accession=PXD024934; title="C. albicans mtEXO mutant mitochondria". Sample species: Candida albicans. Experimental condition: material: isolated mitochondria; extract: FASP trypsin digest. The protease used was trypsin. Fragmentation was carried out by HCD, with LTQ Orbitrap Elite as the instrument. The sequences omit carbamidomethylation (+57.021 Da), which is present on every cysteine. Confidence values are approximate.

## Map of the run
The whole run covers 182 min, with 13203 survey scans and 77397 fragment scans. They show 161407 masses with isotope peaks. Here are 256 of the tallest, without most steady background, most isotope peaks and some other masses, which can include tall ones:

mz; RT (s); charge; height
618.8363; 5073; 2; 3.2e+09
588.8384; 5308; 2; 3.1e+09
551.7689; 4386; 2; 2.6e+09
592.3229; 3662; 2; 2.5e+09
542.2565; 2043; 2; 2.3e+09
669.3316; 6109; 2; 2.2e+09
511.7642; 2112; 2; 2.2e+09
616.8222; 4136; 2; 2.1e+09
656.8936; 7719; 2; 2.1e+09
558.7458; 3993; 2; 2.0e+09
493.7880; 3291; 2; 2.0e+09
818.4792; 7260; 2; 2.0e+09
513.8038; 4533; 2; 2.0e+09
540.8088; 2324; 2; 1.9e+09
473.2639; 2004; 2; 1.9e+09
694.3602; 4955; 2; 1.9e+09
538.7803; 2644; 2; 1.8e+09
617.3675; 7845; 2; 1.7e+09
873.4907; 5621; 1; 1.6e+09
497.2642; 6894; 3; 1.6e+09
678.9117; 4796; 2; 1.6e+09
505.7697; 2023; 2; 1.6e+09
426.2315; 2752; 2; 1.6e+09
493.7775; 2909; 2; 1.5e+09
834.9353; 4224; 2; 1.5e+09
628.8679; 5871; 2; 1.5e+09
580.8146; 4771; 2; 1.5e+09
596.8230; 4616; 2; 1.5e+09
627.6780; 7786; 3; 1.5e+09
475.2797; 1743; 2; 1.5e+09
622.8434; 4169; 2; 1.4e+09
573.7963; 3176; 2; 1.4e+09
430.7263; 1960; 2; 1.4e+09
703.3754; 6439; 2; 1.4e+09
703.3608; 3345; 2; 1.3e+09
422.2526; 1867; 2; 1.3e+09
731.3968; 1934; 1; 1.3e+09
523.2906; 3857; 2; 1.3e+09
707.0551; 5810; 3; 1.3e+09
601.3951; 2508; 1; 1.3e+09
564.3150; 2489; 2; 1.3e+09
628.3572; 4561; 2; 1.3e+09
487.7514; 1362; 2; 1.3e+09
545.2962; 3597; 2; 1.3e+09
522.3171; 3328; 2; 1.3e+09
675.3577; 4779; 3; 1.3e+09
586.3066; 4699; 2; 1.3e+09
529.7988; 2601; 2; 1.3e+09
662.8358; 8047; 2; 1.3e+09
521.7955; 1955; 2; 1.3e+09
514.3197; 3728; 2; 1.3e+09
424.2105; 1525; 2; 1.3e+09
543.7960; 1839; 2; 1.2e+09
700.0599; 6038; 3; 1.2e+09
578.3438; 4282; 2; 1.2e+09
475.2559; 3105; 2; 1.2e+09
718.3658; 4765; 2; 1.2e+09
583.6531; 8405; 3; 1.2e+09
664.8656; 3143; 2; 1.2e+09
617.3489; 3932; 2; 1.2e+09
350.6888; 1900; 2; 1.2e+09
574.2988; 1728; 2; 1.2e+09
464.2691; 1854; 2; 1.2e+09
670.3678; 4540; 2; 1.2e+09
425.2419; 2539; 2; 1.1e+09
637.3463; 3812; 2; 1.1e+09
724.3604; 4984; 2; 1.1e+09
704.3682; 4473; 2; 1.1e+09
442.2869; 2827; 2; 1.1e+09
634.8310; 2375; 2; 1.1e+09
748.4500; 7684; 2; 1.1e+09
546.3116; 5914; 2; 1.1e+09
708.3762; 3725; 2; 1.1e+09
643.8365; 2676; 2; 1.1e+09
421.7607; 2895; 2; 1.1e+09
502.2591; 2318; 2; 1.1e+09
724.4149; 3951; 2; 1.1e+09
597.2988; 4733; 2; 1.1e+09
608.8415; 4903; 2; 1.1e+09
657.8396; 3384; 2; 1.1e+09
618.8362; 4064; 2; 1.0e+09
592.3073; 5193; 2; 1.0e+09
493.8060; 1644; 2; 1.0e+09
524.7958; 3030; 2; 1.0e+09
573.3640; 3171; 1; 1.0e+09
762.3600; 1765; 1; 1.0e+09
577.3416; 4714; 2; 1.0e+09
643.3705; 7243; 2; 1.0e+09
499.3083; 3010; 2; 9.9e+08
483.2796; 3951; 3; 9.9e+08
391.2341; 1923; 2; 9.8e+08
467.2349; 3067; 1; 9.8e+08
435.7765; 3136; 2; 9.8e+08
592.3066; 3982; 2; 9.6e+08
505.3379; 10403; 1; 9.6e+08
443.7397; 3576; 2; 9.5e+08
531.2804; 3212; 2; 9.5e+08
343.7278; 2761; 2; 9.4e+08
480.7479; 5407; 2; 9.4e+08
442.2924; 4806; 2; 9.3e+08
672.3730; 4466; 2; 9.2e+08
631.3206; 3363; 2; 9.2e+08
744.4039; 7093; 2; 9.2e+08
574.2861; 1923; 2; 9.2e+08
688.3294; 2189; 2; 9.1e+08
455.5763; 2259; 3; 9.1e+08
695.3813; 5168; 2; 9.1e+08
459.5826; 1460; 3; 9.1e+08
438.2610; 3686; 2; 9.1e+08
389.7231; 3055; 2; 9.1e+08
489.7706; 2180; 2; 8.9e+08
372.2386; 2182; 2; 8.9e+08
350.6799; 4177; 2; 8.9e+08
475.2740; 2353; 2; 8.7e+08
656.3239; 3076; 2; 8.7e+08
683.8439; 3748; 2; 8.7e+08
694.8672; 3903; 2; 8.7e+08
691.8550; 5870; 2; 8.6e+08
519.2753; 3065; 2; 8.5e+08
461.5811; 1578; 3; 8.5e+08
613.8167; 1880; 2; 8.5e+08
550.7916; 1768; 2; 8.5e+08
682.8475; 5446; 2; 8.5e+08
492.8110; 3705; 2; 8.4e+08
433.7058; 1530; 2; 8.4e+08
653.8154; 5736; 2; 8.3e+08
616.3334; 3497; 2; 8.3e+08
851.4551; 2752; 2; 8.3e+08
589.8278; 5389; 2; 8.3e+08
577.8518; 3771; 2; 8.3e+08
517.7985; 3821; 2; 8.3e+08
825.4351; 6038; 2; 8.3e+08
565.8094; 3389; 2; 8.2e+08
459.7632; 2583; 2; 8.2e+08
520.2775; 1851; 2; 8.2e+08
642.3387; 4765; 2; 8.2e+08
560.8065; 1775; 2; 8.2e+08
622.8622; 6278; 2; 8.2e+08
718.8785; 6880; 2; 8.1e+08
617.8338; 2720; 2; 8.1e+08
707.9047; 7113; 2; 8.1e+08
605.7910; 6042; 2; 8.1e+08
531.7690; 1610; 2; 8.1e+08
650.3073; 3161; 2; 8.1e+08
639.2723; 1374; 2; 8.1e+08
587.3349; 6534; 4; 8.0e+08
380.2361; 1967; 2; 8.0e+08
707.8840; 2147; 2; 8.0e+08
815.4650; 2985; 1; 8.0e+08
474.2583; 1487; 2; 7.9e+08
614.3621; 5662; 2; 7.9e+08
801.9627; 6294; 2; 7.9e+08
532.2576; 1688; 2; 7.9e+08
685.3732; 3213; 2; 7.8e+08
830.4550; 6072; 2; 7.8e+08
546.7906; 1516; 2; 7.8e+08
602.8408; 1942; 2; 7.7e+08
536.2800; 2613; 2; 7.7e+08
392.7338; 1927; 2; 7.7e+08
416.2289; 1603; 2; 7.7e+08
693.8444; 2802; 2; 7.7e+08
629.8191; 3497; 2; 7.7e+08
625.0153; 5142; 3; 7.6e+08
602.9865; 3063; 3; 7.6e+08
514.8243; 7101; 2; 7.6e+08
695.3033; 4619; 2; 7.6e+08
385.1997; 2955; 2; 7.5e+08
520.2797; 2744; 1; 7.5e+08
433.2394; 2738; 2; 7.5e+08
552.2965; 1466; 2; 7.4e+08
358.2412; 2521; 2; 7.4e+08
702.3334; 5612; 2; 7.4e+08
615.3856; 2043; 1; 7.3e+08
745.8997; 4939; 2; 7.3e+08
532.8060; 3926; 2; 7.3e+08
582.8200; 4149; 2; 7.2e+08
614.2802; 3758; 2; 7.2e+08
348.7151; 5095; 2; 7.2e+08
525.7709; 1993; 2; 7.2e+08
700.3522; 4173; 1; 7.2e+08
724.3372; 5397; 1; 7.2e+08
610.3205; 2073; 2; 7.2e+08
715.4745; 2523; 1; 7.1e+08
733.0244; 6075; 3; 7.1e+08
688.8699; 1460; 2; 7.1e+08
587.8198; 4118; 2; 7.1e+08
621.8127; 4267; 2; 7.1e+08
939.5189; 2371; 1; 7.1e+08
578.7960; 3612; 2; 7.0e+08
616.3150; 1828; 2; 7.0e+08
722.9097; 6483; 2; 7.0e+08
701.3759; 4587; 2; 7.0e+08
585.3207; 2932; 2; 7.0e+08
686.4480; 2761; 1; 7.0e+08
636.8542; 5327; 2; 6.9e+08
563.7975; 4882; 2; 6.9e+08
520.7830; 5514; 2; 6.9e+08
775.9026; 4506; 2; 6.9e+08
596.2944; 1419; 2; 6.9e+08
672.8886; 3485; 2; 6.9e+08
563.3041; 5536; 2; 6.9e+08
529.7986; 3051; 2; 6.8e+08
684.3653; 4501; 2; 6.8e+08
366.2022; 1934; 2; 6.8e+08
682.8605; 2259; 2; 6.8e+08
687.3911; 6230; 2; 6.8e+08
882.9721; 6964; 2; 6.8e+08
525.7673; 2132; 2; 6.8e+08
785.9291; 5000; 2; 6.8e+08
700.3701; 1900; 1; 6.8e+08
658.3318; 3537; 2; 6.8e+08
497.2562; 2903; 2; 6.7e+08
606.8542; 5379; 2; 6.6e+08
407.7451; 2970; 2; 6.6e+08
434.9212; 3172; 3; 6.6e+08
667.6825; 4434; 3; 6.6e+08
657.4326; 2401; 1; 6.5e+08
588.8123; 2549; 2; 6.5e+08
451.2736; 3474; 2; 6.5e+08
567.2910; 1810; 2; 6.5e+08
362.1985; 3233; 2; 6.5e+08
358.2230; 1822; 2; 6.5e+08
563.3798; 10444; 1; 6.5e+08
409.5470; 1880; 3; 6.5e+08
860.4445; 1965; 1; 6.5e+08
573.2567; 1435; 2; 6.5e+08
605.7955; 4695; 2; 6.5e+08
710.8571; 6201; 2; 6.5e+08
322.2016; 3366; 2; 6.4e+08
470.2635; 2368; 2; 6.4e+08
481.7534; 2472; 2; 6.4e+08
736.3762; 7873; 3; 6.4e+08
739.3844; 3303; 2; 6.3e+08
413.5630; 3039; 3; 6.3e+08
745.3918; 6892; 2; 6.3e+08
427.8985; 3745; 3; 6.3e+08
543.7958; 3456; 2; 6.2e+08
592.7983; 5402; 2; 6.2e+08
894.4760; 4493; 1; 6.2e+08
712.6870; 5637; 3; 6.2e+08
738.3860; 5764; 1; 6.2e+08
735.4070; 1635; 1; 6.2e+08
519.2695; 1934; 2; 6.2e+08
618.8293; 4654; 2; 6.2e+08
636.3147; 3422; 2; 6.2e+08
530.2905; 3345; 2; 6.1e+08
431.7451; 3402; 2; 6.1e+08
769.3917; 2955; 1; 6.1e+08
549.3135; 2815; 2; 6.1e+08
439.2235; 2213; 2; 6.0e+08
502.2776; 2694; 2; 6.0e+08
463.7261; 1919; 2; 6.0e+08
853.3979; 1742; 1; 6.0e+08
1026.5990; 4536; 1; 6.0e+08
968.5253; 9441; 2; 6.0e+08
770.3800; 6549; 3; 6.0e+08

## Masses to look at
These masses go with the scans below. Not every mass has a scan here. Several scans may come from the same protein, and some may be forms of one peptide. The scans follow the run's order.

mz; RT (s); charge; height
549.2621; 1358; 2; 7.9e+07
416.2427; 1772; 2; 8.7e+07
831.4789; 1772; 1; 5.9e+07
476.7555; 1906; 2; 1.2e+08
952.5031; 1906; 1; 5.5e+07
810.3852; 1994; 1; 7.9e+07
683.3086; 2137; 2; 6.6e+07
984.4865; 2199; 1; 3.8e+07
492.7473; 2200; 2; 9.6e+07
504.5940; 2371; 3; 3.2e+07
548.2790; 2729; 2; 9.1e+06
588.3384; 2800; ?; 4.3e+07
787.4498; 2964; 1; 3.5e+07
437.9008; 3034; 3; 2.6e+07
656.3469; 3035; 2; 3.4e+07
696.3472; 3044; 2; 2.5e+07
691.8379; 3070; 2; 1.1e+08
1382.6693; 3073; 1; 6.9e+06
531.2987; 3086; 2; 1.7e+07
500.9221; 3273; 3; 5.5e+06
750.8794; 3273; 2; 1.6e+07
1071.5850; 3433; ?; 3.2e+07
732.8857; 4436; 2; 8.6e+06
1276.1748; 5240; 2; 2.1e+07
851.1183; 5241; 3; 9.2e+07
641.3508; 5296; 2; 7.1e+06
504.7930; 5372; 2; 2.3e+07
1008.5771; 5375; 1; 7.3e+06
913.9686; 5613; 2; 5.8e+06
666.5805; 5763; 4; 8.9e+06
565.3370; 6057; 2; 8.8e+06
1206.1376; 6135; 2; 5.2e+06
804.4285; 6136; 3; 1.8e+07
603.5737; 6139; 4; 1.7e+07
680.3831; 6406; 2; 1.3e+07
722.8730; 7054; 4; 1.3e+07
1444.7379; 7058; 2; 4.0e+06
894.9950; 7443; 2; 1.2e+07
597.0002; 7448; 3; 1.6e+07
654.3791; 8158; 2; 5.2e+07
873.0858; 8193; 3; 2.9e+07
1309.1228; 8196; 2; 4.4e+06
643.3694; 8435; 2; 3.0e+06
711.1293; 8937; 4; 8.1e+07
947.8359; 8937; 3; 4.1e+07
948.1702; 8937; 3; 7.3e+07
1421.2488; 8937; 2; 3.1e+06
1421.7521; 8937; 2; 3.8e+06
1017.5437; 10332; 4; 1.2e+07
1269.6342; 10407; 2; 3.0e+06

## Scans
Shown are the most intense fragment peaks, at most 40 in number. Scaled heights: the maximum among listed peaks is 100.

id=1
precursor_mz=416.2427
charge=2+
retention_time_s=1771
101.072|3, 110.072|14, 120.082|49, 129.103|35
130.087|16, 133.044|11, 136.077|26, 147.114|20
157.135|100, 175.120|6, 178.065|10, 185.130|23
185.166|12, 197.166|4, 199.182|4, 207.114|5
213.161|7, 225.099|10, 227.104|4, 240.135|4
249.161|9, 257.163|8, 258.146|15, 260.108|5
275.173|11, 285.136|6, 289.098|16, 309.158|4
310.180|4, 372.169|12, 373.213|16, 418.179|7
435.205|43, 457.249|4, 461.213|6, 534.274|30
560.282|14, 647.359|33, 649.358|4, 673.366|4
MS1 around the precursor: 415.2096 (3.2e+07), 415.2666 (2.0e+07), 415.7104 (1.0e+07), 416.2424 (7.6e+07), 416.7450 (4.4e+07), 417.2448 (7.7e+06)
Top candidate: AIIVCQK
Estimated confidence: high, 99%
Alternative assignments: nothing close
Source protein: Proline dehydrogenase (PUT1, A0A1D8PNH4)
Marked peaks: 147.114: y1 +K; 275.173: y2 +Q; 435.205: y3 +C; 534.274: y4 +V; 647.359: y5 +I; 185.130: b2 +AI; 129.103: y1-H2O; 130.087: y1-NH3; 257.163: y2-H2O; 258.146: y2-NH3; 418.179: y3-NH3; 157.135: a2; 185.166: int IV-CO; 213.161: int IV; 260.108: int VC; 289.098: int CQ; 101.072: imm Q; 133.044: imm C(cam)

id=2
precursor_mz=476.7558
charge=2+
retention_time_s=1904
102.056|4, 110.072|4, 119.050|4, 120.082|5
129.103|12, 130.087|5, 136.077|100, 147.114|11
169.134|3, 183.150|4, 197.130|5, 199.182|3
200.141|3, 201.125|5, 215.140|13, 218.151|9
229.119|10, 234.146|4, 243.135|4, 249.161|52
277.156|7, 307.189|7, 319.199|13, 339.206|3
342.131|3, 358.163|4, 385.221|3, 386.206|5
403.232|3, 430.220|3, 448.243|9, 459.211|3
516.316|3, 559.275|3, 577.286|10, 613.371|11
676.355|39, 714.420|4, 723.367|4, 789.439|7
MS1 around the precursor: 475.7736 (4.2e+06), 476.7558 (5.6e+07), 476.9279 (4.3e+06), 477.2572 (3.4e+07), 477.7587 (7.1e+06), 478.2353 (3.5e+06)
Top candidate: YIVEETAK
Estimated confidence: high, 99%
Alternative assignments: nothing close
Source protein: Proline dehydrogenase (PUT1, A0A1D8PNH4)
Marked peaks: 147.114: y1 +K; 218.151: y2 +A; 319.199: y3 +T; 448.243: y4 +E; 577.286: y5 +E; 676.355: y6 +V; 789.439: y7 +I; 277.156: b2 +YI; 129.103: y1-H2O; 130.087: y1-NH3; 200.141: y2-H2O; 201.125: y2-NH3; 559.275: y5-H2O; 249.161: a2; 229.119: int VE; 358.163: int VEE; 459.211: int VEET; 102.056: imm E; 136.077: imm Y

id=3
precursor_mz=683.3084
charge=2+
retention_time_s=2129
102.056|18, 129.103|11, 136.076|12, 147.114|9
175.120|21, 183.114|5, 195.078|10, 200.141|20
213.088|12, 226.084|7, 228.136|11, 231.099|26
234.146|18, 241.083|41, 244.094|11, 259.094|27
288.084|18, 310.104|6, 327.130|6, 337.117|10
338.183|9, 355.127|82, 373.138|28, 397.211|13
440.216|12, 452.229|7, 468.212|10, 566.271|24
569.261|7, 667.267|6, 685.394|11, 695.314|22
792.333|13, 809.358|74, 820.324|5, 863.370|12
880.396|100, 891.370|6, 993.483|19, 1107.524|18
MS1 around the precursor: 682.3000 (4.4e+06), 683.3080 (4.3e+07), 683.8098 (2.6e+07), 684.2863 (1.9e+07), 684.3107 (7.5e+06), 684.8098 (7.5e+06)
Top candidate: EENLANENNYR
Estimated confidence: high, 99%
Alternative assignments: nothing close
Source protein: Proline dehydrogenase (PUT1, A0A1D8PNH4)
Marked peaks: 175.120: y1 +R; 338.183: y2 +Y; 452.229: y3 +N; 566.271: y4 +N; 695.314: y5 +E; 809.358: y6 +N; 880.396: y7 +A; 993.483: y8 +L; 1107.524: y9 +N; 259.094: b2 +EE; 373.138: b3 +N; 792.333: y6-NH3; 863.370: y7-NH3; 241.083: b2-H2O; 355.127: b3-H2O; 468.212: b4-H2O; 102.056: a1; 231.099: a2; 200.141: int NL-CO; 226.084: int EN-H2O; 228.136: int NL; 244.094: int EN; 136.076: imm Y

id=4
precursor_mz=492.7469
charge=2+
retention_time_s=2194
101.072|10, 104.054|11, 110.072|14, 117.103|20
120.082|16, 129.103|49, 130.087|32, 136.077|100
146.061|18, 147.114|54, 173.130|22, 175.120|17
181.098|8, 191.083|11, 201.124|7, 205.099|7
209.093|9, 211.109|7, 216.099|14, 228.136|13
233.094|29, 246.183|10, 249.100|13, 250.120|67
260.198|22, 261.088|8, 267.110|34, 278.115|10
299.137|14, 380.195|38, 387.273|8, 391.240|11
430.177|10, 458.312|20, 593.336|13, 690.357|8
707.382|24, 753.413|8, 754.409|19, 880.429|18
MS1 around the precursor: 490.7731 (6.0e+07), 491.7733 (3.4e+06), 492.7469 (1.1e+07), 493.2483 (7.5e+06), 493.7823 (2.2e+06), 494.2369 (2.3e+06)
Top candidate: NYNTTMIK
Estimated confidence: high, 99%
Alternative assignments: nothing close
Source protein: Proline dehydrogenase (PUT1, A0A1D8PNH4)
Marked peaks: 147.114: y1 +K; 260.198: y2 +I; 391.240: y3 +M; 593.336: y5 +TT; 707.382: y6 +N; 278.115: b2 +NY; 129.103: y1-H2O; 130.087: y1-NH3; 690.357: y6-NH3; 261.088: b2-NH3; 250.120: a2; 216.099: int NT; 104.054: imm M; 136.077: imm Y

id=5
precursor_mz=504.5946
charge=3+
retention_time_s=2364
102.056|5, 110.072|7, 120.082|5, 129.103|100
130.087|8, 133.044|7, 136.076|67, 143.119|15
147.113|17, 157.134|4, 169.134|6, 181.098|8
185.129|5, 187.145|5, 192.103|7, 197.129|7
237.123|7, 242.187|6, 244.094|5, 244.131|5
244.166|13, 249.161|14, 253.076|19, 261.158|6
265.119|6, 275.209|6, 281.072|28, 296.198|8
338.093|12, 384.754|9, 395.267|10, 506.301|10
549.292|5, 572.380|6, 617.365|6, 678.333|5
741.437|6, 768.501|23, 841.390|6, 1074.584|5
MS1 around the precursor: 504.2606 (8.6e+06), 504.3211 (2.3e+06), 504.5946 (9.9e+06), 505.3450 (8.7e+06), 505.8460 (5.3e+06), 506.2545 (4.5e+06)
Top candidate: IYCGGETIDQVKK selected as M+1
Estimated confidence: fairly high, 85%
Alternative assignments: another sequence or form [very low, 15%]
Source protein: Proline dehydrogenase (PUT1, A0A1D8PNH4)
Marked peaks: 147.113: y1 +K; 275.209: y2 +K; 617.365: y5 +DQV; 1074.584: y10; 129.103: y1-H2O; 130.087: y1-NH3; 249.161: a2; 244.094: int GGE; 102.056: imm E; 133.044: imm C(cam); 136.076: imm Y

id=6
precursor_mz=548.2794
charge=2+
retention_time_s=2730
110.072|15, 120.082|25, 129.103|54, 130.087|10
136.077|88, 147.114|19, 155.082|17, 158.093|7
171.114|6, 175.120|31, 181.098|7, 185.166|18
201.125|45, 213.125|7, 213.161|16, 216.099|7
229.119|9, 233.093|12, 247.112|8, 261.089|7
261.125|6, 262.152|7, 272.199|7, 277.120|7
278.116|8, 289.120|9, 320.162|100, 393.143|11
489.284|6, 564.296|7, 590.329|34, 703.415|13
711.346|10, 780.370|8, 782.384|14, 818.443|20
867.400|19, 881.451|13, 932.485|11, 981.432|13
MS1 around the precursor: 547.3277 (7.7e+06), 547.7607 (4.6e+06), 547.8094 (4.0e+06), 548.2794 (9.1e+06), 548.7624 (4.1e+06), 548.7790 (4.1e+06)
Top candidate: YNDITNISR
Estimated confidence: high, 99%
Alternative assignments: nothing close
Source protein: Glyoxylate reductase (CAALFM_C208850CA, Q59SC0)
Marked peaks: 175.120: y1 +R; 262.152: y2 +S; 489.284: y4 +NI; 590.329: y5 +T; 703.415: y6 +I; 818.443: y7 +D; 932.485: y8 +N; 278.116: b2 +YN; 393.143: b3 +D; 158.093: y1-NH3; 261.089: b2-NH3; 136.077: imm Y

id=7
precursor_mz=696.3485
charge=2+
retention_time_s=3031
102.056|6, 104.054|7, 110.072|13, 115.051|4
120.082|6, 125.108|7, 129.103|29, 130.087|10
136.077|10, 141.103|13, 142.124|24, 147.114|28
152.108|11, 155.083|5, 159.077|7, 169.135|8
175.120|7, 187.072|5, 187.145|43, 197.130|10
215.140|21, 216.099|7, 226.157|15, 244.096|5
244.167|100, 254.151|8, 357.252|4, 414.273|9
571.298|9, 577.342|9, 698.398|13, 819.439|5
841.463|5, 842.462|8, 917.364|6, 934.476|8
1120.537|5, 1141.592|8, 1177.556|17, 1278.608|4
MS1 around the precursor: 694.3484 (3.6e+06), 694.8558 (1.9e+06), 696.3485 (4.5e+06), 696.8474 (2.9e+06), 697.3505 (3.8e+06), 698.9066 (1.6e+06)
Top candidate: LTGGEDNQYGIPK
Estimated confidence: high, 99%
Alternative assignments: nothing close
Source protein: Small ribosomal subunit protein RACK1 (ASC1, P83774)
Marked peaks: 147.114: y1 +K; 244.167: y2 +P; 357.252: y3 +I; 414.273: y4 +G; 577.342: y5 +Y; 819.439: y7 +NQ; 934.476: y8 +D; 1120.537: y10 +GE; 1177.556: y11 +G; 1278.608: y12 +T; 215.140: b2 +LT; 129.103: y1-H2O; 130.087: y1-NH3; 226.157: y2-H2O; 197.130: b2-H2O; 254.151: b3-H2O; 187.145: a2; 115.051: int GG; 159.077: int TG; 187.072: int GE; 216.099: int TGG; 244.096: int GGE; 102.056: imm E; 136.077: imm Y

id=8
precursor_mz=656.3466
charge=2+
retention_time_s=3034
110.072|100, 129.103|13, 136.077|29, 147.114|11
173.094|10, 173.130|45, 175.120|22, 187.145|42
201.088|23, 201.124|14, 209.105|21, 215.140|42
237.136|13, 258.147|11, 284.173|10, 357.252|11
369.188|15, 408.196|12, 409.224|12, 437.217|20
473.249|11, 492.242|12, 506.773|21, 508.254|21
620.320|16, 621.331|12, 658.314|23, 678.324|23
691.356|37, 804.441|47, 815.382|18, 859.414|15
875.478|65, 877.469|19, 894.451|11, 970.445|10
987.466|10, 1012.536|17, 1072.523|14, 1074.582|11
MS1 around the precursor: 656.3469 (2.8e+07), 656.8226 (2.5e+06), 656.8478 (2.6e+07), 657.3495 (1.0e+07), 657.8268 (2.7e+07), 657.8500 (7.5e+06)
Top candidate: AEVHALAFSPNR
Estimated confidence: high, 99%
Alternative assignments: nothing close
Source protein: Small ribosomal subunit protein RACK1 (ASC1, P83774)
Marked peaks: 175.120: y1 +R; 473.249: y4 +SPN; 620.320: y5 +F; 691.356: y6 +A; 804.441: y7 +L; 875.478: y8 +A; 1012.536: y9 +H; 506.773: y9 2+; 201.088: b2 +AE; 437.217: b4 +VH; 508.254: b5 +A; 369.188: y3-NH3; 173.094: a2; 409.224: a4; 209.105: int HA; 237.136: int VH; 110.072: imm H

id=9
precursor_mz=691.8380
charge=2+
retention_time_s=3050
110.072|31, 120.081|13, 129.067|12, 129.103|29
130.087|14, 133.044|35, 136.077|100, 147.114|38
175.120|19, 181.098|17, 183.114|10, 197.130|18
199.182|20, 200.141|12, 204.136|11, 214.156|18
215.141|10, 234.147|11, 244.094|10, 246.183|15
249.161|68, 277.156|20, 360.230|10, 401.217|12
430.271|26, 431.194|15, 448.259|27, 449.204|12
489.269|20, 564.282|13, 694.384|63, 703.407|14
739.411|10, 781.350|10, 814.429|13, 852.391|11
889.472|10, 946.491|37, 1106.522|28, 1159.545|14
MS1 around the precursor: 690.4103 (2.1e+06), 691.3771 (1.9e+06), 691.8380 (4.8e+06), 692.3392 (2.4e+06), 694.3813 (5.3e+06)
Top candidate: IYCGGETIDQVK
Estimated confidence: high, 99%
Alternative assignments: nothing close
Source protein: Proline dehydrogenase (PUT1, A0A1D8PNH4)
Marked peaks: 147.114: y1 +K; 246.183: y2 +V; 489.269: y4 +DQ; 703.407: y6 +TI; 889.472: y8 +GE; 946.491: y9 +G; 1106.522: y10 +C; 277.156: b2 +IY; 129.103: y1-H2O; 130.087: y1-NH3; 814.429: y7-H2O; 249.161: a2; 197.130: int TI-H2O; 215.141: int TI; 244.094: int DQ; 133.044: imm C(cam); 136.077: imm Y

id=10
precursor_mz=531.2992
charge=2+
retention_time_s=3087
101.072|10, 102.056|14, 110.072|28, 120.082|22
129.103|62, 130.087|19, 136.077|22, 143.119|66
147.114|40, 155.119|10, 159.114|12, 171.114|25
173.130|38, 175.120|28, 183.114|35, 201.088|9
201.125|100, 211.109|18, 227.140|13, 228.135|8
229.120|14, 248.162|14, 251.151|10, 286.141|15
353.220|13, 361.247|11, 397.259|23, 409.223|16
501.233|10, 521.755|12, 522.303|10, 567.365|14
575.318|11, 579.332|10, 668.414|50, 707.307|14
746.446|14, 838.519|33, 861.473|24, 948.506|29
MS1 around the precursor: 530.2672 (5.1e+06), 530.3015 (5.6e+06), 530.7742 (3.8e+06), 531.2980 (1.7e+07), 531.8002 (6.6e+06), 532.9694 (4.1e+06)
Top candidate: LSDSANLLTK
Estimated confidence: high, 99%
Alternative assignments: nothing close
Source protein: Proline dehydrogenase (PUT1, A0A1D8PNH4)
Marked peaks: 147.114: y1 +K; 248.162: y2 +T; 361.247: y3 +L; 746.446: y7; 861.473: y8 +D; 948.506: y9 +S; 201.125: b2 +LS; 129.103: y1-H2O; 130.087: y1-NH3; 183.114: b2-H2O; 173.130: a2

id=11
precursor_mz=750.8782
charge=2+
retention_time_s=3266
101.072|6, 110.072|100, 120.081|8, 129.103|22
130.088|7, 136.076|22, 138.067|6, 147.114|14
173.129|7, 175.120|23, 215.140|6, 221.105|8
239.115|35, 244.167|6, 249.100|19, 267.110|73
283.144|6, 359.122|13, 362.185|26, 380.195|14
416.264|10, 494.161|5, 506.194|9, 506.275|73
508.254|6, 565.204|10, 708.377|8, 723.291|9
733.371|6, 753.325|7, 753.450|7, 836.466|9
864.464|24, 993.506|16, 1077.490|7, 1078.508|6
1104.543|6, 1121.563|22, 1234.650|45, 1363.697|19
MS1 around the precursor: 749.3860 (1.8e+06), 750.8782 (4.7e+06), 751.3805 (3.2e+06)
Top candidate: HELQEGVYELQR
Estimated confidence: high, 99%
Alternative assignments: nothing close
Source protein: Proline dehydrogenase (PUT1, A0A1D8PNH4)
Marked peaks: 175.120: y1 +R; 416.264: y3 +LQ; 708.377: y5 +YE; 864.464: y7 +GV; 993.506: y8 +E; 1121.563: y9 +Q; 1234.650: y10 +L; 1363.697: y11 +E; 267.110: b2 +HE; 380.195: b3 +L; 508.254: b4 +Q; 1104.543: y9-NH3; 249.100: b2-H2O; 362.185: b3-H2O; 239.115: a2; 101.072: imm Q; 110.072: imm H; 136.076: imm Y

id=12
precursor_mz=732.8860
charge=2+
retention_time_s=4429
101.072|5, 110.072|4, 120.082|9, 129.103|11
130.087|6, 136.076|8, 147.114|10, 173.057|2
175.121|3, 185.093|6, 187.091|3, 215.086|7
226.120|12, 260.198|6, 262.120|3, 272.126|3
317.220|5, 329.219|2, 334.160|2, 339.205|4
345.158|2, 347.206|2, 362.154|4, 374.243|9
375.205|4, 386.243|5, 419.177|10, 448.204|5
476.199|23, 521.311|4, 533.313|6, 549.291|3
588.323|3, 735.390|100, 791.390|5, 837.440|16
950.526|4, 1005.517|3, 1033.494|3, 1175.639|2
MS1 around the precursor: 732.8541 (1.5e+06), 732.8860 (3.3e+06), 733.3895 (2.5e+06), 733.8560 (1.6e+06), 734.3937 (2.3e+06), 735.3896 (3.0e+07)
Top candidate: TTSPQLPSTEYLK
Estimated confidence: fairly high, 90%
Alternative assignments: nothing close
Source protein: Proline dehydrogenase (PUT1, A0A1D8PNH4)
Marked peaks: 147.114: y1 +K; 260.198: y2 +L; 837.440: y7; 950.526: y8 +L; 1175.639: y10 +PQ; 588.323: y10 2+; 129.103: y1-H2O; 130.087: y1-NH3; 185.093: b2-H2O; 272.126: b3-H2O; 101.072: imm Q; 136.076: imm Y

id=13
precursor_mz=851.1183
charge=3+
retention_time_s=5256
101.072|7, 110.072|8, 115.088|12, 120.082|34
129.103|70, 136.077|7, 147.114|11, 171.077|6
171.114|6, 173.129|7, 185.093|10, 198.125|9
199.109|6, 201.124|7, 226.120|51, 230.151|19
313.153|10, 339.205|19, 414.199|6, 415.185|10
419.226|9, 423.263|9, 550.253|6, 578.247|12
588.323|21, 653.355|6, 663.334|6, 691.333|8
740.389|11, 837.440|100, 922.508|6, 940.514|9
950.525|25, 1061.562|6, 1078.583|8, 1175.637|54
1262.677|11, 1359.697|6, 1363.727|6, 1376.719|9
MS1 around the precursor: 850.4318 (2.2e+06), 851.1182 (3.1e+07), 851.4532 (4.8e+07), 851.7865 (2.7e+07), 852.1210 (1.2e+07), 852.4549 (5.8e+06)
Relative to scan 12, the neutral mass is about 1086.58 Da heavier. The peaks in common include that scan's y1, y7, y8, y10 and y10 2+.
Top candidate: VTKPTPTNTFTTSPQLPSTEYLK
Estimated confidence: high, 99%
Alternative assignments: nothing close
Source protein: Proline dehydrogenase (PUT1, A0A1D8PNH4)
Marked peaks: 147.114: y1 +K; 423.263: y3 +YL; 653.355: y5 +TE; 740.389: y6 +S; 837.440: y7 +P; 419.226: y7 2+; 950.525: y8 +L; 1078.583: y9 +Q; 1175.637: y10 +P; 588.323: y10 2+; 1262.677: y11 +S; 1363.727: y12 +T; 201.124: b2 +VT; 940.514: b9; 1376.719: b13; 129.103: y1-H2O; 1061.562: y9-NH3; 922.508: b9-H2O; 1359.697: b13-NH3; 173.129: a2; 171.114: int PT-CO; 185.093: int SP; 198.125: int PQ-CO; 199.109: int PT; 226.120: int PQ; 230.151: int TK; 313.153: int PTN; 339.205: int PQL; 414.199: int TPTN; 415.185: int PSTE; 578.247: int PSTEY; 691.333: int PSTEYL; 101.072: imm Q; 120.082: imm F; 136.077: imm Y

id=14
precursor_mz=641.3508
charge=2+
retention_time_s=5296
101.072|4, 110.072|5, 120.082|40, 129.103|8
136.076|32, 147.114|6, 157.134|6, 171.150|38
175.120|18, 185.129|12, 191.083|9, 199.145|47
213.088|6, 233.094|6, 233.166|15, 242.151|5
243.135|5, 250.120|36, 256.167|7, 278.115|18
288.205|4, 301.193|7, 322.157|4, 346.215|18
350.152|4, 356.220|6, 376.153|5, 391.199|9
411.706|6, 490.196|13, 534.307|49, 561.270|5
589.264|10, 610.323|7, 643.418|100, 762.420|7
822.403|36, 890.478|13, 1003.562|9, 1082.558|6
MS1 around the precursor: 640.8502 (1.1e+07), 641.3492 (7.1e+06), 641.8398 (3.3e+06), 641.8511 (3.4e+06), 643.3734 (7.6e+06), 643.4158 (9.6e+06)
Top candidate: VVFIPDYNVSK selected as M+1
Estimated confidence: very low, 35%
Alternative assignments: YWLAAATTSGIK [very low, 5%]; another sequence or form [low, 60%]
The evidence is split between these peptides.
Source protein: Alpha-1,4 glucan phosphorylase (GPH1, A0A1D8PQQ3), if the peptide is right
Marked peaks (top candidate): 147.114: y1 +K; 610.323: y5; 822.403: y7 +PD; 411.706: y7 2+; 1082.558: y9 +FI; 199.145: b2 +VV; 346.215: b3 +F; 129.103: y1-H2O; 171.150: a2; 376.153: int PDY; 490.196: int PDYN; 589.264: int PDYNV; 120.082: imm F; 136.076: imm Y
Probably co-isolated: NYIQLDPYVR, charge 2, m/z 640.84; its peaks: 175.120: y1; 278.115: b2; 391.199: b3; 534.307: y4; 762.420: y6; 890.478: y7; 1003.562: y8

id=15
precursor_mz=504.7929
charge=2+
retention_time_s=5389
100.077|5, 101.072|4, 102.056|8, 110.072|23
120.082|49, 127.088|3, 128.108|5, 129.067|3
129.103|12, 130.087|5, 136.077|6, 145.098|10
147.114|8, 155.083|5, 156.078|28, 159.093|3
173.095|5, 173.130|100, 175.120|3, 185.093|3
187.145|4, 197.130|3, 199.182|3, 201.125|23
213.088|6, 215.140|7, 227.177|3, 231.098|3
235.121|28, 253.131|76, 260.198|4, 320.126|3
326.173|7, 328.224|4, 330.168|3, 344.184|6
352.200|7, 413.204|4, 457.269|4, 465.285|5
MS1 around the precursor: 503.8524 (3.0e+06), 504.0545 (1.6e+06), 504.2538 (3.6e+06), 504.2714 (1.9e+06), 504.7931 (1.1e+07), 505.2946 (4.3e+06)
Top candidate: SIETILVPH
Estimated confidence: high, 99%
Alternative assignments: nothing close
Source protein: Proline dehydrogenase (PUT1, A0A1D8PNH4)
Marked peaks: 156.078: y1 +H; 253.131: y2 +P; 352.200: y3 +V; 465.285: y4 +L; 201.125: b2 +SI; 330.168: b3 +E; 235.121: y2-H2O; 413.204: b4-H2O; 173.130: a2; 187.145: int TI-CO; 197.130: int VP; 199.182: int IL-CO; 213.088: int ET-H2O; 215.140: int TI; 227.177: int IL; 231.098: int ET; 326.173: int IET-H2O; 328.224: int TIL; 344.184: int IET; 457.269: int IETI; 102.056: imm E; 110.072: imm H

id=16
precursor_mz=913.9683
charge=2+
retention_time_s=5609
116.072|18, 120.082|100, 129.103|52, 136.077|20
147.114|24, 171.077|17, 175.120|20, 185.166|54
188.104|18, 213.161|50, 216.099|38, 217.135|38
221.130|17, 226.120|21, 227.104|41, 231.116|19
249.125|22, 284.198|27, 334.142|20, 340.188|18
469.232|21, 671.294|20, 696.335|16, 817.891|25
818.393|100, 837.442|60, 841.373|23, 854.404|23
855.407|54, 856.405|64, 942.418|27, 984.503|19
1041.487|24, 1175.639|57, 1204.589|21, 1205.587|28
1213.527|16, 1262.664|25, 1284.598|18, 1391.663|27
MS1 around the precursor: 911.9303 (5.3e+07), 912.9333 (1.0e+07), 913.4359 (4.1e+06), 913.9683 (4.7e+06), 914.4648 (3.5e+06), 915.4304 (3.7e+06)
Compared with scan 12, this peptide measures about 362.16 Da heavier. Recurring here: scan 12's y1, y7 and y10.
Top candidate: NTFTTSPQLPSTEYLK
Estimated confidence: fairly high, 85%
Alternative assignments: another sequence or form [very low, 15%]
Source protein: Proline dehydrogenase (PUT1, A0A1D8PNH4)
Marked peaks: 147.114: y1 +K; 837.442: y7; 1175.639: y10 +PQL; 1262.664: y11 +S; 216.099: b2 +NT; 129.103: y1-H2O; 188.104: a2; 120.082: imm F; 136.077: imm Y

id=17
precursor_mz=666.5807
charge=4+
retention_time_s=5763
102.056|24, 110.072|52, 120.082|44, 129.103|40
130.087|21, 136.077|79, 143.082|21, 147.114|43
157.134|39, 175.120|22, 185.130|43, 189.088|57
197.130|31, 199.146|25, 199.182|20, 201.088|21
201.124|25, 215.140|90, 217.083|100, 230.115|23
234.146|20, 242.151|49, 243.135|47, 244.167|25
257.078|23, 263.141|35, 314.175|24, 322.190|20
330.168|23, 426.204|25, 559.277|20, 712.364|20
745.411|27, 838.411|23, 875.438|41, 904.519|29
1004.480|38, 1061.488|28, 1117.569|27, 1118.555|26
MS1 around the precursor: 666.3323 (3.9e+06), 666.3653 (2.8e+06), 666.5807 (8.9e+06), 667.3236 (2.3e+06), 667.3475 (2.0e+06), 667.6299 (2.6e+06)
Top candidate: IAEIIDCESTNREEFIHDLQTK selected as M+2
Estimated confidence: low, 60%
Alternative assignments: another sequence or form [low, 40%]
Source protein: Glyoxylate reductase (CAALFM_C208850CA, Q59SC0), if the peptide is right
Marked peaks: 147.114: y1 +K; 1061.488: y17 2+; 185.130: b2 +IA; 314.175: b3 +E; 129.103: y1-H2O; 130.087: y1-NH3; 157.134: a2; 102.056: imm E; 110.072: imm H; 120.082: imm F

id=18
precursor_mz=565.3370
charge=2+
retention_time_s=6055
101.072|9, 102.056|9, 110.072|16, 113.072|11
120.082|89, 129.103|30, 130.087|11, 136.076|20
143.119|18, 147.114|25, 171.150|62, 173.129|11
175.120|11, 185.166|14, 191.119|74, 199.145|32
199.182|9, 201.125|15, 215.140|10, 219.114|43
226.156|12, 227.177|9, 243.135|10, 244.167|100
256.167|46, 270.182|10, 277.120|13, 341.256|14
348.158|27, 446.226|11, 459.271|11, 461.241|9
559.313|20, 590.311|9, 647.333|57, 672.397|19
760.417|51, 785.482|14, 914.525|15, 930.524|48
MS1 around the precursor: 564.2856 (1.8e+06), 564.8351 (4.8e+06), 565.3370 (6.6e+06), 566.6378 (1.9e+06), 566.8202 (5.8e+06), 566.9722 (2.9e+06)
Top candidate: VVGILGMGGIGR selected as M+1
Estimated confidence: high, 99%
Alternative assignments: nothing close
Source protein: Glyoxylate reductase (CAALFM_C208850CA, Q59SC0)
Marked peaks: 175.120: y1 +R; 459.271: y5; 590.311: y6 +M; 647.333: y7 +G; 760.417: y8 +L; 930.524: y10 +GI; 199.145: b2 +VV; 256.167: b3 +G; 171.150: a2; 270.182: int VGI

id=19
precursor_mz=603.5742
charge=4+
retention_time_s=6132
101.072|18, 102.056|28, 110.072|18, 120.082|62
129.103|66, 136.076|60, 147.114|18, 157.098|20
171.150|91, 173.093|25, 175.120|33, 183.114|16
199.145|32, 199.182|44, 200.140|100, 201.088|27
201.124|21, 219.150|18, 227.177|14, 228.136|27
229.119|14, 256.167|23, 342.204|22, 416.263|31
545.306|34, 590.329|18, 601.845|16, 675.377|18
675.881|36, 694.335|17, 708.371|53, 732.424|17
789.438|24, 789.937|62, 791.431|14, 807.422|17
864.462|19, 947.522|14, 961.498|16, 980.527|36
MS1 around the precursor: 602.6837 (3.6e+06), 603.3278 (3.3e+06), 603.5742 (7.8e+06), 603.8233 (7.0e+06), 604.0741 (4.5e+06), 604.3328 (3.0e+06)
Compared with scan 11, this peptide measures about 910.53 Da heavier. Shared peaks include scan 11's y1, y3, y5 and y7.
Top candidate: VVGVIDAEKHELQEGVYELQR
Estimated confidence: fairly high, 90%
Alternative assignments: nothing close
Source protein: Proline dehydrogenase (PUT1, A0A1D8PNH4)
Marked peaks: 175.120: y1 +R; 416.263: y3 +LQ; 545.306: y4 +E; 708.371: y5 +Y; 864.462: y7 +GV; 199.145: b2 +VV; 256.167: b3 +G; 171.150: a2; 101.072: imm Q; 102.056: imm E; 110.072: imm H; 136.076: imm Y

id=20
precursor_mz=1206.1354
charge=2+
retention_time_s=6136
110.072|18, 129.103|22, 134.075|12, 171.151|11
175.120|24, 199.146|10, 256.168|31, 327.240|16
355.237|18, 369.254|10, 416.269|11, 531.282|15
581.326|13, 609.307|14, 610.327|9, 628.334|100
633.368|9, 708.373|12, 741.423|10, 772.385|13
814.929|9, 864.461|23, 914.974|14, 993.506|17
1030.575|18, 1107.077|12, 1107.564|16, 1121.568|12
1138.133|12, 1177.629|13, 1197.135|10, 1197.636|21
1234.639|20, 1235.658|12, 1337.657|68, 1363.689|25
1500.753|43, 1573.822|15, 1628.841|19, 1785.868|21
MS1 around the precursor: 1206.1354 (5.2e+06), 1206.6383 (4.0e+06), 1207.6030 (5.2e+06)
Same neutral mass as scan 19, in a different charge state and at about the same time. The peaks in common include scan 19's b2, b3, y1, y3, y5 and y7.
Top candidate: VVGVIDAEKHELQEGVYELQR
Estimated confidence: high, 99%
Alternative assignments: nothing close
Source protein: Proline dehydrogenase (PUT1, A0A1D8PNH4)
Marked peaks: 175.120: y1 +R; 416.269: y3 +LQ; 708.373: y5 +YE; 864.461: y7 +GV; 993.506: y8 +E; 1121.568: y9 +Q; 1363.689: y11 +EL; 1500.753: y12 +H; 1628.841: y13 +K; 814.929: y13 2+; 914.974: y15 2+ +AE; 1107.077: y19 2+; 199.146: b2 +VV; 256.168: b3 +G; 355.237: b4 +V; 1177.629: b11; 1030.575: b10-H2O; 171.151: a2; 327.240: a4; 1197.135: precursor-H2O 2+; 1197.636: precursor-NH3 2+; 369.254: int VGVI; 110.072: imm H

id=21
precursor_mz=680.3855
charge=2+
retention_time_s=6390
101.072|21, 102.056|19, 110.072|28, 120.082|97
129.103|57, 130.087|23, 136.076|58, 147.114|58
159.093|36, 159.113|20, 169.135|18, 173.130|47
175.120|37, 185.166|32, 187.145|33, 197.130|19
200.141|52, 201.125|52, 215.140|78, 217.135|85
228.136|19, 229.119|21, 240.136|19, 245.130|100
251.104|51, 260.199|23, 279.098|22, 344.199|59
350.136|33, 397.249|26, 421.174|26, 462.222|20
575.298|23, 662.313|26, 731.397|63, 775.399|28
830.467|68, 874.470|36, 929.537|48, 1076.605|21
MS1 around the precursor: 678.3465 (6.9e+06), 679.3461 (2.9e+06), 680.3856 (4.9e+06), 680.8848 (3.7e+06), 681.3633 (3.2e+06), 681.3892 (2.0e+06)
Top candidate: VSPFVVGVIDAEK
Estimated confidence: high, 99%
Alternative assignments: nothing close
Source protein: Proline dehydrogenase (PUT1, A0A1D8PNH4)
Marked peaks: 147.114: y1 +K; 462.222: y4 +DAE; 731.397: y7 +GVI; 830.467: y8 +V; 929.537: y9 +V; 1076.605: y10 +F; 129.103: y1-H2O; 130.087: y1-NH3; 159.113: a2; 344.199: int PFV; 102.056: imm E; 120.082: imm F

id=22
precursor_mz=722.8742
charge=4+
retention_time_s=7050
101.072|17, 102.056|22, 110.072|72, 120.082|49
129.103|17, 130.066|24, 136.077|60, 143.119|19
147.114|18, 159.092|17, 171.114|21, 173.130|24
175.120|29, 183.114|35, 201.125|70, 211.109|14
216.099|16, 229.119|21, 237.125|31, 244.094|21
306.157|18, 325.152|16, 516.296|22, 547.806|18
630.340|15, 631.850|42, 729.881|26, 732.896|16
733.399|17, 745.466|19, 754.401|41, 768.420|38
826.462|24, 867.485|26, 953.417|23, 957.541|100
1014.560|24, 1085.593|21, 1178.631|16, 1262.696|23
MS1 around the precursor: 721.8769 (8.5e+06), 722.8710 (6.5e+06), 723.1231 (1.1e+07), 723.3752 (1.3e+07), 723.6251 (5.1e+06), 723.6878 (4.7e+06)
Top candidate: GTLEGHN(deam)GWVTSLATTPAHPDLLLSGSR
Estimated confidence: medium, 75%
Alternative assignments: another sequence or form [very low, 25%]
Source protein: Small ribosomal subunit protein RACK1 (ASC1, P83774), if the peptide is right
Marked peaks: 175.120: y1 +R; 745.466: y7; 957.541: y9 +PD; 547.806: y10 2+ +H; 1262.696: y12 +PA; 631.850: y12 2+; 732.896: y14 2+ +TT; 768.420: y15 2+ +A; 953.417: b9; 306.157: int PAH; 102.056: imm E; 110.072: imm H; 159.092: imm W; 733.399: y14 2+ iso1

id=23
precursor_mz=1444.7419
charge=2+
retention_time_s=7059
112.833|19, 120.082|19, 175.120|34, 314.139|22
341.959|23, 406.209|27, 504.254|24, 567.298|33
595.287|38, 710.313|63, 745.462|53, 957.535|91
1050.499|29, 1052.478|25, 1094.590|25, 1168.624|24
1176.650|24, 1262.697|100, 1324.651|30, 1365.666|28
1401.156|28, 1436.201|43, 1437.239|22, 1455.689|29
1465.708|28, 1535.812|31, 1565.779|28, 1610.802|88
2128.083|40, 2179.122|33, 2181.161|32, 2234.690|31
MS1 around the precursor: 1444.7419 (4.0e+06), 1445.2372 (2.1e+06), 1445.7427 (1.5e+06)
Top candidate: GTLEGHN(deam)GWVTSLATTPAHPDLLLSGSR
Estimated confidence: fairly high, 90%
Alternative assignments: nothing close
Source protein: Small ribosomal subunit protein RACK1 (ASC1, P83774)
Marked peaks: 175.120: y1 +R; 406.209: y4 +SGS; 745.462: y7 +LLL; 957.535: y9 +PD; 1094.590: y10 +H; 1262.697: y12 +PA; 1535.812: y15 +ATT; 2179.122: y21; 595.287: b6; 710.313: b7 +N(deam); 1052.478: b10 +GWV; 1436.201: precursor-NH3 2+

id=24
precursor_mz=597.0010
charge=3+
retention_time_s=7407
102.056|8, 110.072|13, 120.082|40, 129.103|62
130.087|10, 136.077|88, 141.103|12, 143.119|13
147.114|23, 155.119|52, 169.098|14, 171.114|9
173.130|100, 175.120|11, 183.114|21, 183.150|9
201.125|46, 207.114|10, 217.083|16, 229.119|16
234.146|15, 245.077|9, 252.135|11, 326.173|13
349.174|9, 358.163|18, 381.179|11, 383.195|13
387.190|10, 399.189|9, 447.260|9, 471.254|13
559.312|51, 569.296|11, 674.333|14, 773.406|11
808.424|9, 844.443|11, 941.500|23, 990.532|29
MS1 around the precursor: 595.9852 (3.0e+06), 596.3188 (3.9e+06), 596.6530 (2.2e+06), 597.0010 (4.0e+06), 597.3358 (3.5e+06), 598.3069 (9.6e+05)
Top candidate: SLLDELKPEFAVGATAK
Estimated confidence: fairly high, 90%
Alternative assignments: nothing close
Source protein: Small ribosomal subunit protein RACK1 (ASC1, P83774)
Marked peaks: 147.114: y1 +K; 447.260: y5; 990.532: y10; 201.125: b2 +SL; 129.103: y1-H2O; 130.087: y1-NH3; 183.114: b2-H2O; 173.130: a2; 358.163: int LDE; 102.056: imm E; 120.082: imm F

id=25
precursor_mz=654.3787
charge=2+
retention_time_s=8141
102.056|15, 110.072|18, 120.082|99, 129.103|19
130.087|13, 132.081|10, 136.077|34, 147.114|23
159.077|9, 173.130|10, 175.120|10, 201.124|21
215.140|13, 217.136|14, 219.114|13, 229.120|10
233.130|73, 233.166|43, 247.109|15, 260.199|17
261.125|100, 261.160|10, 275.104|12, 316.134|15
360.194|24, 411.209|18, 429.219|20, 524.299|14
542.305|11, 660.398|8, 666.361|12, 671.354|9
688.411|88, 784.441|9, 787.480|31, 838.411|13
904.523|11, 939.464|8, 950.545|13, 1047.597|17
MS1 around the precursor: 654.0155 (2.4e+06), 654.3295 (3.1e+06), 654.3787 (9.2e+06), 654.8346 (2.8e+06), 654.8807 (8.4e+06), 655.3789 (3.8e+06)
Top candidate: LFPYVPMSIIK
Estimated confidence: high, 99%
Alternative assignments: nothing close
Source protein: Proline dehydrogenase (PUT1, A0A1D8PNH4)
Marked peaks: 147.114: y1 +K; 260.199: y2 +I; 688.411: y6; 787.480: y7 +V; 950.545: y8 +Y; 1047.597: y9 +P; 524.299: y9 2+; 261.160: b2 +LF; 129.103: y1-H2O; 130.087: y1-NH3; 233.166: a2; 173.130: int SI-CO; 201.124: int SI; 233.130: int PY-CO; 261.125: int PY; 316.134: int PMS; 360.194: int PYV; 429.219: int PMSI; 542.305: int PMSII; 120.082: imm F; 136.077: imm Y

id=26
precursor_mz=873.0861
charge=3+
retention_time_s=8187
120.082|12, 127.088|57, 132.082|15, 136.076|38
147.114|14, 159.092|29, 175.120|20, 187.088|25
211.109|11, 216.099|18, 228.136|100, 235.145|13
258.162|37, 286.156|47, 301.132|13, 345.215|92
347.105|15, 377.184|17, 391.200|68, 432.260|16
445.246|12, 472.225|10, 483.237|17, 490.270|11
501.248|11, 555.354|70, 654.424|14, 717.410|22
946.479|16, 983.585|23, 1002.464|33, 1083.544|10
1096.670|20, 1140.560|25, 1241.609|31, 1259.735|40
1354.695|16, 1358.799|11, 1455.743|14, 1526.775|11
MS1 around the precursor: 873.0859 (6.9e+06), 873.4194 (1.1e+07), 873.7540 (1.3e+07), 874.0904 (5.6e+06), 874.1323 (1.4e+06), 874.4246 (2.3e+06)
Top candidate: VWNTIGECMATLTGHNDWVSAVR
Estimated confidence: high, 99%
Alternative assignments: nothing close
Source protein: Small ribosomal subunit protein RACK1 (ASC1, P83774)
Marked peaks: 175.120: y1 +R; 432.260: y4 +SAV; 717.410: y6 +WV; 946.479: y8 +ND; 1083.544: y9 +H; 1140.560: y10 +G; 1241.609: y11 +T; 1354.695: y12 +L; 1455.743: y13 +T; 1526.775: y14 +A; 1002.464: y18 2+; 286.156: b2 +VW; 501.248: b4 +NT; 483.237: b4-H2O; 258.162: a2; 347.105: int GEC; 159.092: imm W

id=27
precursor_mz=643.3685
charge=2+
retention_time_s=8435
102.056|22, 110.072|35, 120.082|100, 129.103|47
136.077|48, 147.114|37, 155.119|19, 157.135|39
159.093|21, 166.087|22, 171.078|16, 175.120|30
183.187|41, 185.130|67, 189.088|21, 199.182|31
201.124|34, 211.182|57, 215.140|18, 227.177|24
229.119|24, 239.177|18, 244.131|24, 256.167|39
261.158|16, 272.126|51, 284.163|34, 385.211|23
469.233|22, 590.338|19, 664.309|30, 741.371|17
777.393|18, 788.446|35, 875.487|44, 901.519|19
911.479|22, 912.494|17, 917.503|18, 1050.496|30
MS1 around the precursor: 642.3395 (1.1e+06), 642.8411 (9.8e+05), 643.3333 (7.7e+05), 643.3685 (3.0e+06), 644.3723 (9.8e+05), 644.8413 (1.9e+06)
Top candidate: DGVIILWDLNK
Estimated confidence: fairly high, 90%
Alternative assignments: nothing close
Source protein: Small ribosomal subunit protein RACK1 (ASC1, P83774)
Marked peaks: 147.114: y1 +K; 261.158: y2 +N; 788.446: y6; 901.519: y7 +I; 272.126: b3 +DGV; 385.211: b4 +I; 912.494: b8; 129.103: y1-H2O; 244.131: a3; 159.093: imm W

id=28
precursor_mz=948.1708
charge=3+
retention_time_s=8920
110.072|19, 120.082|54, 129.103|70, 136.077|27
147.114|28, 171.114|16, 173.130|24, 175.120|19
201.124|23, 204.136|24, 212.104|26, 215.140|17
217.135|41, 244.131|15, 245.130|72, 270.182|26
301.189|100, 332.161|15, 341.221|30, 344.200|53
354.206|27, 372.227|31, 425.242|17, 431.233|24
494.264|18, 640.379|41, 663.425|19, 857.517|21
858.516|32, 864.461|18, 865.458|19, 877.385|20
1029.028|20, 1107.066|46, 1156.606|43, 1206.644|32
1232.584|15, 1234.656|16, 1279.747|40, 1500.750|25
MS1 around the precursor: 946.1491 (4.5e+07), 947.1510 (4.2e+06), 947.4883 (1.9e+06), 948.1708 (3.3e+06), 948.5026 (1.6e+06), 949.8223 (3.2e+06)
Top candidate: VSPFVVGVIDAEKHELQEGVYELQR selected as M+1
Estimated confidence: fairly high, 90%
Alternative assignments: nothing close
Source protein: Proline dehydrogenase (PUT1, A0A1D8PNH4)
Marked peaks: 175.120: y1 +R; 864.461: y7; 1234.656: y10 +LQE; 1500.750: y12 +HE; 1029.028: y17 2+; 1107.066: y19 2+ +GV; 1156.606: y20 2+ +V; 431.233: b4; 270.182: int GVI; 332.161: int SPF; 344.200: int PFV; 110.072: imm H; 120.082: imm F; 136.077: imm Y; 865.458: y7 iso1

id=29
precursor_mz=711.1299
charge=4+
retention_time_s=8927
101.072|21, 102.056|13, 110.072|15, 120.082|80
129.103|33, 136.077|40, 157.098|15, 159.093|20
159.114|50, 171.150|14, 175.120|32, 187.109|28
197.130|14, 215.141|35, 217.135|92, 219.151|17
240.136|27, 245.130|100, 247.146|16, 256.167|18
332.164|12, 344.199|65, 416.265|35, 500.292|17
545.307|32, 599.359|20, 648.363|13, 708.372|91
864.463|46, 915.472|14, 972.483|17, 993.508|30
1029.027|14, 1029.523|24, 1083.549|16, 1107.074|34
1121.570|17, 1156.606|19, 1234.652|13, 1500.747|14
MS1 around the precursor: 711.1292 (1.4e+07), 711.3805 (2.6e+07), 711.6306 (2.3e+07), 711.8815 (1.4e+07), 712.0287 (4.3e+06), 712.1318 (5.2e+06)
Relative to scan 19, the neutral mass is about 430.22 Da heavier. The peaks in common include scan 19's y1, y3, y4, y5 and y7.
Top candidate: VSPFVVGVIDAEKHELQEGVYELQR
Estimated confidence: high, 99%
Alternative assignments: nothing close
Source protein: Proline dehydrogenase (PUT1, A0A1D8PNH4)
Marked peaks: 175.120: y1 +R; 416.265: y3 +LQ; 545.307: y4 +E; 708.372: y5 +Y; 864.463: y7 +GV; 993.508: y8 +E; 1121.570: y9 +Q; 1234.652: y10 +L; 1500.747: y12 +HE; 972.483: y16 2+; 1029.027: y17 2+ +I; 1107.074: y19 2+ +GV; 1156.606: y20 2+ +V; 187.109: b2 +VS; 159.114: a2; 256.167: a3; 129.103: int VG-CO; 157.098: int VG; 217.135: int PF-CO; 219.151: int FV-CO; 245.130: int PF; 247.146: int FV; 332.164: int SPF; 344.199: int PFV; 500.292: int PFVVG; 599.359: int PFVVGV; 101.072: imm Q; 102.056: imm E; 110.072: imm H; 120.082: imm F; 136.077: imm Y; 1029.523: y17 2+ iso1

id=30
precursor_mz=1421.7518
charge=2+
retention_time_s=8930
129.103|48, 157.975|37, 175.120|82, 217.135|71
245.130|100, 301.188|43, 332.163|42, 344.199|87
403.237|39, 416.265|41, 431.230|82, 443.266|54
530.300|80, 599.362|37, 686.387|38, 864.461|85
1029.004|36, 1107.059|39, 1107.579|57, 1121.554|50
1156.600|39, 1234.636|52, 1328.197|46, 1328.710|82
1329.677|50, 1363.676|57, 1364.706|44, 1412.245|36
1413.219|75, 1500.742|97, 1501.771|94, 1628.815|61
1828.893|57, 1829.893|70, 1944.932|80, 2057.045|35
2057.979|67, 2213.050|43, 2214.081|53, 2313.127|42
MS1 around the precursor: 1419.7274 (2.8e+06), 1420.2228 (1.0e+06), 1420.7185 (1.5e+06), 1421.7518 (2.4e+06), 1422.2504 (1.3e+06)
Top candidate: VSPFVVGVIDAEKHELQEGVYELQR selected as M+1
Estimated confidence: high, 99%
Alternative assignments: nothing close
Source protein: Proline dehydrogenase (PUT1, A0A1D8PNH4)
Marked peaks: 175.120: y1 +R; 416.265: y3 +LQ; 864.461: y7; 1121.554: y9 +QE; 1234.636: y10 +L; 1363.676: y11 +E; 1500.742: y12 +H; 1628.815: y13 +K; 1828.893: y15 +AE; 2057.045: y17 +ID; 1029.004: y17 2+; 1107.059: y19 2+ +GV; 1156.600: y20 2+ +V; 1328.197: y23 2+ +PFV; 431.230: b4; 530.300: b5 +V; 686.387: b7 +VG; 403.237: a4; 1412.245: precursor-H2O 2+; 217.135: int PF-CO; 245.130: int PF; 332.163: int SPF; 344.199: int PFV; 443.266: int PFVV; 1328.710: y23 2+ iso1; 1829.893: y15 iso1

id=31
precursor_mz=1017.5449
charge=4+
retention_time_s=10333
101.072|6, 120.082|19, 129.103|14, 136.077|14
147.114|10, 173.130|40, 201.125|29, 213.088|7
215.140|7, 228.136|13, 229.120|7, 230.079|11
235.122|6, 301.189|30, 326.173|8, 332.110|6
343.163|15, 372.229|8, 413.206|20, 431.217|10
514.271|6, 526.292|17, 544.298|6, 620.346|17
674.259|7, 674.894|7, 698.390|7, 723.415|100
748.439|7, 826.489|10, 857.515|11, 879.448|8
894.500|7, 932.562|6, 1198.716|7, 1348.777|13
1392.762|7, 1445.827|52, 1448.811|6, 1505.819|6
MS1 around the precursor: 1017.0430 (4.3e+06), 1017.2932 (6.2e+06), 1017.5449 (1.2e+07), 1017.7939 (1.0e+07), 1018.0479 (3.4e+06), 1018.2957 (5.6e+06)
Top candidate: SIETILVPHTVAMIEQATDDINDIPPGYVALKPTGFAK selected as M+2
Estimated confidence: fairly high, 85%
Alternative assignments: another sequence or form [very low, 15%]
Source protein: Proline dehydrogenase (PUT1, A0A1D8PNH4)
Marked peaks: 147.114: y1 +K; 620.346: y6; 748.439: y7 +K; 932.562: y9 +AL; 1348.777: y13; 674.894: y13 2+; 1445.827: y14 +P; 723.415: y14 2+; 894.500: y17 2+ +NDI; 201.125: b2 +SI; 431.217: b4 +ET; 544.298: b5 +I; 1392.762: b13; 129.103: y1-H2O; 413.206: b4-H2O; 526.292: b5-H2O; 173.130: a2; 215.140: int TI; 228.136: int IN; 229.120: int DI; 230.079: int ND; 235.122: int PH; 326.173: int DIP; 332.110: int TDD; 343.163: int DIN; 514.271: int PPGYV; 101.072: imm Q; 120.082: imm F; 136.077: imm Y

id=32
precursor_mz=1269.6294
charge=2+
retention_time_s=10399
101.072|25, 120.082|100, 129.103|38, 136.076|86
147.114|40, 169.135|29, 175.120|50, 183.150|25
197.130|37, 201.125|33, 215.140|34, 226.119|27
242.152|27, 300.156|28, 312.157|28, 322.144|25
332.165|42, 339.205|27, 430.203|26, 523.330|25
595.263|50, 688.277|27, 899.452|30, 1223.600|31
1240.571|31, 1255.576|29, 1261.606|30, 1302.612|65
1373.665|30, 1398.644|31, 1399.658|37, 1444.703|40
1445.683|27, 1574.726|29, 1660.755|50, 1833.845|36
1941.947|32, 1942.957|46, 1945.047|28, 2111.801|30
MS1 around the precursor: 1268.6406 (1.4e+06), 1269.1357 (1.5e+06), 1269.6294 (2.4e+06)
Top candidate: no reliable match

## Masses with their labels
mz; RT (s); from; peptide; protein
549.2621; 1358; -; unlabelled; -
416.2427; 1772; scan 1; AIIVCQK; PUT1
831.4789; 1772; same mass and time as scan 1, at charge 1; AIIVCQK; PUT1
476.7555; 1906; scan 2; YIVEETAK; PUT1
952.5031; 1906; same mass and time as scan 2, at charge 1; YIVEETAK; PUT1
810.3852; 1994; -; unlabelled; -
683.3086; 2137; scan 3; EENLANENNYR; PUT1
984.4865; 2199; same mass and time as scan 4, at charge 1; NYNTTMIK; PUT1
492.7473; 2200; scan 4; NYNTTMIK; PUT1
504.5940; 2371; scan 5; IYCGGETIDQVKK selected as M+1; PUT1
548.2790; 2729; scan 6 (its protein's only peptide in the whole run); YNDITNISR; Glyoxylate reductase (Q59SC0) (rests on one peptide)
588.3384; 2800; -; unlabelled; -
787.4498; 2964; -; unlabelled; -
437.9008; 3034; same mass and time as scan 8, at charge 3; AEVHALAFSPNR; ASC1
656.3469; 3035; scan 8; AEVHALAFSPNR; ASC1
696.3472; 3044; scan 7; LTGGEDNQYGIPK; ASC1
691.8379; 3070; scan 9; IYCGGETIDQVK; PUT1
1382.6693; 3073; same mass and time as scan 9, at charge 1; IYCGGETIDQVK; PUT1
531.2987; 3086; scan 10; LSDSANLLTK; PUT1
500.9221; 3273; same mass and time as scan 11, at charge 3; HELQEGVYELQR; PUT1
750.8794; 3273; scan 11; HELQEGVYELQR; PUT1
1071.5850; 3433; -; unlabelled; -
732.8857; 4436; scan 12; TTSPQLPSTEYLK; PUT1
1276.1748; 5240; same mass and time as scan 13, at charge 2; VTKPTPTNTFTTSPQLPSTEYLK; PUT1
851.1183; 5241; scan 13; VTKPTPTNTFTTSPQLPSTEYLK; PUT1
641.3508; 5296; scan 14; VVFIPDYNVSK selected as M+1 (only a guess); GPH1, if the peptide is right
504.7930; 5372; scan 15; SIETILVPH; PUT1
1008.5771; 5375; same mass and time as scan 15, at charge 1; SIETILVPH; PUT1
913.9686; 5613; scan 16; NTFTTSPQLPSTEYLK; PUT1
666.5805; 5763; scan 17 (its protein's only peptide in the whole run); IAEIIDCESTNREEFIHDLQTK selected as M+2 (uncertain); Glyoxylate reductase (Q59SC0), if the peptide is right (rests on one peptide)
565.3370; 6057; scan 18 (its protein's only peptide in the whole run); VVGILGMGGIGR selected as M+1; Glyoxylate reductase (Q59SC0) (rests on one peptide)
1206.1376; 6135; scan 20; VVGVIDAEKHELQEGVYELQR; PUT1
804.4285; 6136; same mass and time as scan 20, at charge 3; VVGVIDAEKHELQEGVYELQR; PUT1
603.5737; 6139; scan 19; VVGVIDAEKHELQEGVYELQR; PUT1
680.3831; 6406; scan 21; VSPFVVGVIDAEK; PUT1
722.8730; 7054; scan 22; GTLEGHN(deam)GWVTSLATTPAHPDLLLSGSR (uncertain); ASC1, if the peptide is right
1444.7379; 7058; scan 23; GTLEGHN(deam)GWVTSLATTPAHPDLLLSGSR; ASC1
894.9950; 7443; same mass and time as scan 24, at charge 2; SLLDELKPEFAVGATAK; ASC1
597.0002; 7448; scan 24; SLLDELKPEFAVGATAK; ASC1
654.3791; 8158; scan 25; LFPYVPMSIIK; PUT1
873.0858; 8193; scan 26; VWNTIGECMATLTGHNDWVSAVR; ASC1
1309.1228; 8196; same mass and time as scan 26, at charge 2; VWNTIGECMATLTGHNDWVSAVR; ASC1
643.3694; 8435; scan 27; DGVIILWDLNK; ASC1
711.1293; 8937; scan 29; VSPFVVGVIDAEKHELQEGVYELQR; PUT1
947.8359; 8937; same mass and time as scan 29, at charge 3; VSPFVVGVIDAEKHELQEGVYELQR; PUT1
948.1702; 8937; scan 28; VSPFVVGVIDAEKHELQEGVYELQR selected as M+1; PUT1
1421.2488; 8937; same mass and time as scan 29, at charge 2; VSPFVVGVIDAEKHELQEGVYELQR; PUT1
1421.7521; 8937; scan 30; VSPFVVGVIDAEKHELQEGVYELQR selected as M+1; PUT1
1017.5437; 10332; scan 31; SIETILVPHTVAMIEQATDDINDIPPGYVALKPTGFAK selected as M+2; PUT1
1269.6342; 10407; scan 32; unlabelled; -

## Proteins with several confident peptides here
- Scans 1, 2, 3, 4, 5, 9, 10, 11, 12, 13, 15, 16, 19, 20, 21, 25, 28, 29, 30 and 31: 17 peptides of Proline dehydrogenase (PUT1, A0A1D8PNH4). These scans cover residues 55-77, 106-116, 122-134, 166-211, 219-226, 235-241, 257-281 and 304-324 of its 489 residues.
- Scans 6 and 18: 2 peptides of Glyoxylate reductase (CAALFM_C208850CA, Q59SC0). These scans cover residues 66-74 and 185-196 of its 361 residues. Scan 17 may belong here too.
- Scans 7, 8, 23, 24, 26 and 27: 6 peptides of Small ribosomal subunit protein RACK1 (ASC1, P83774). These scans cover residues 11-38, 47-59, 134-156, 214-224, 235-246 and 266-282 of its 317 residues. Scan 22 may belong here too.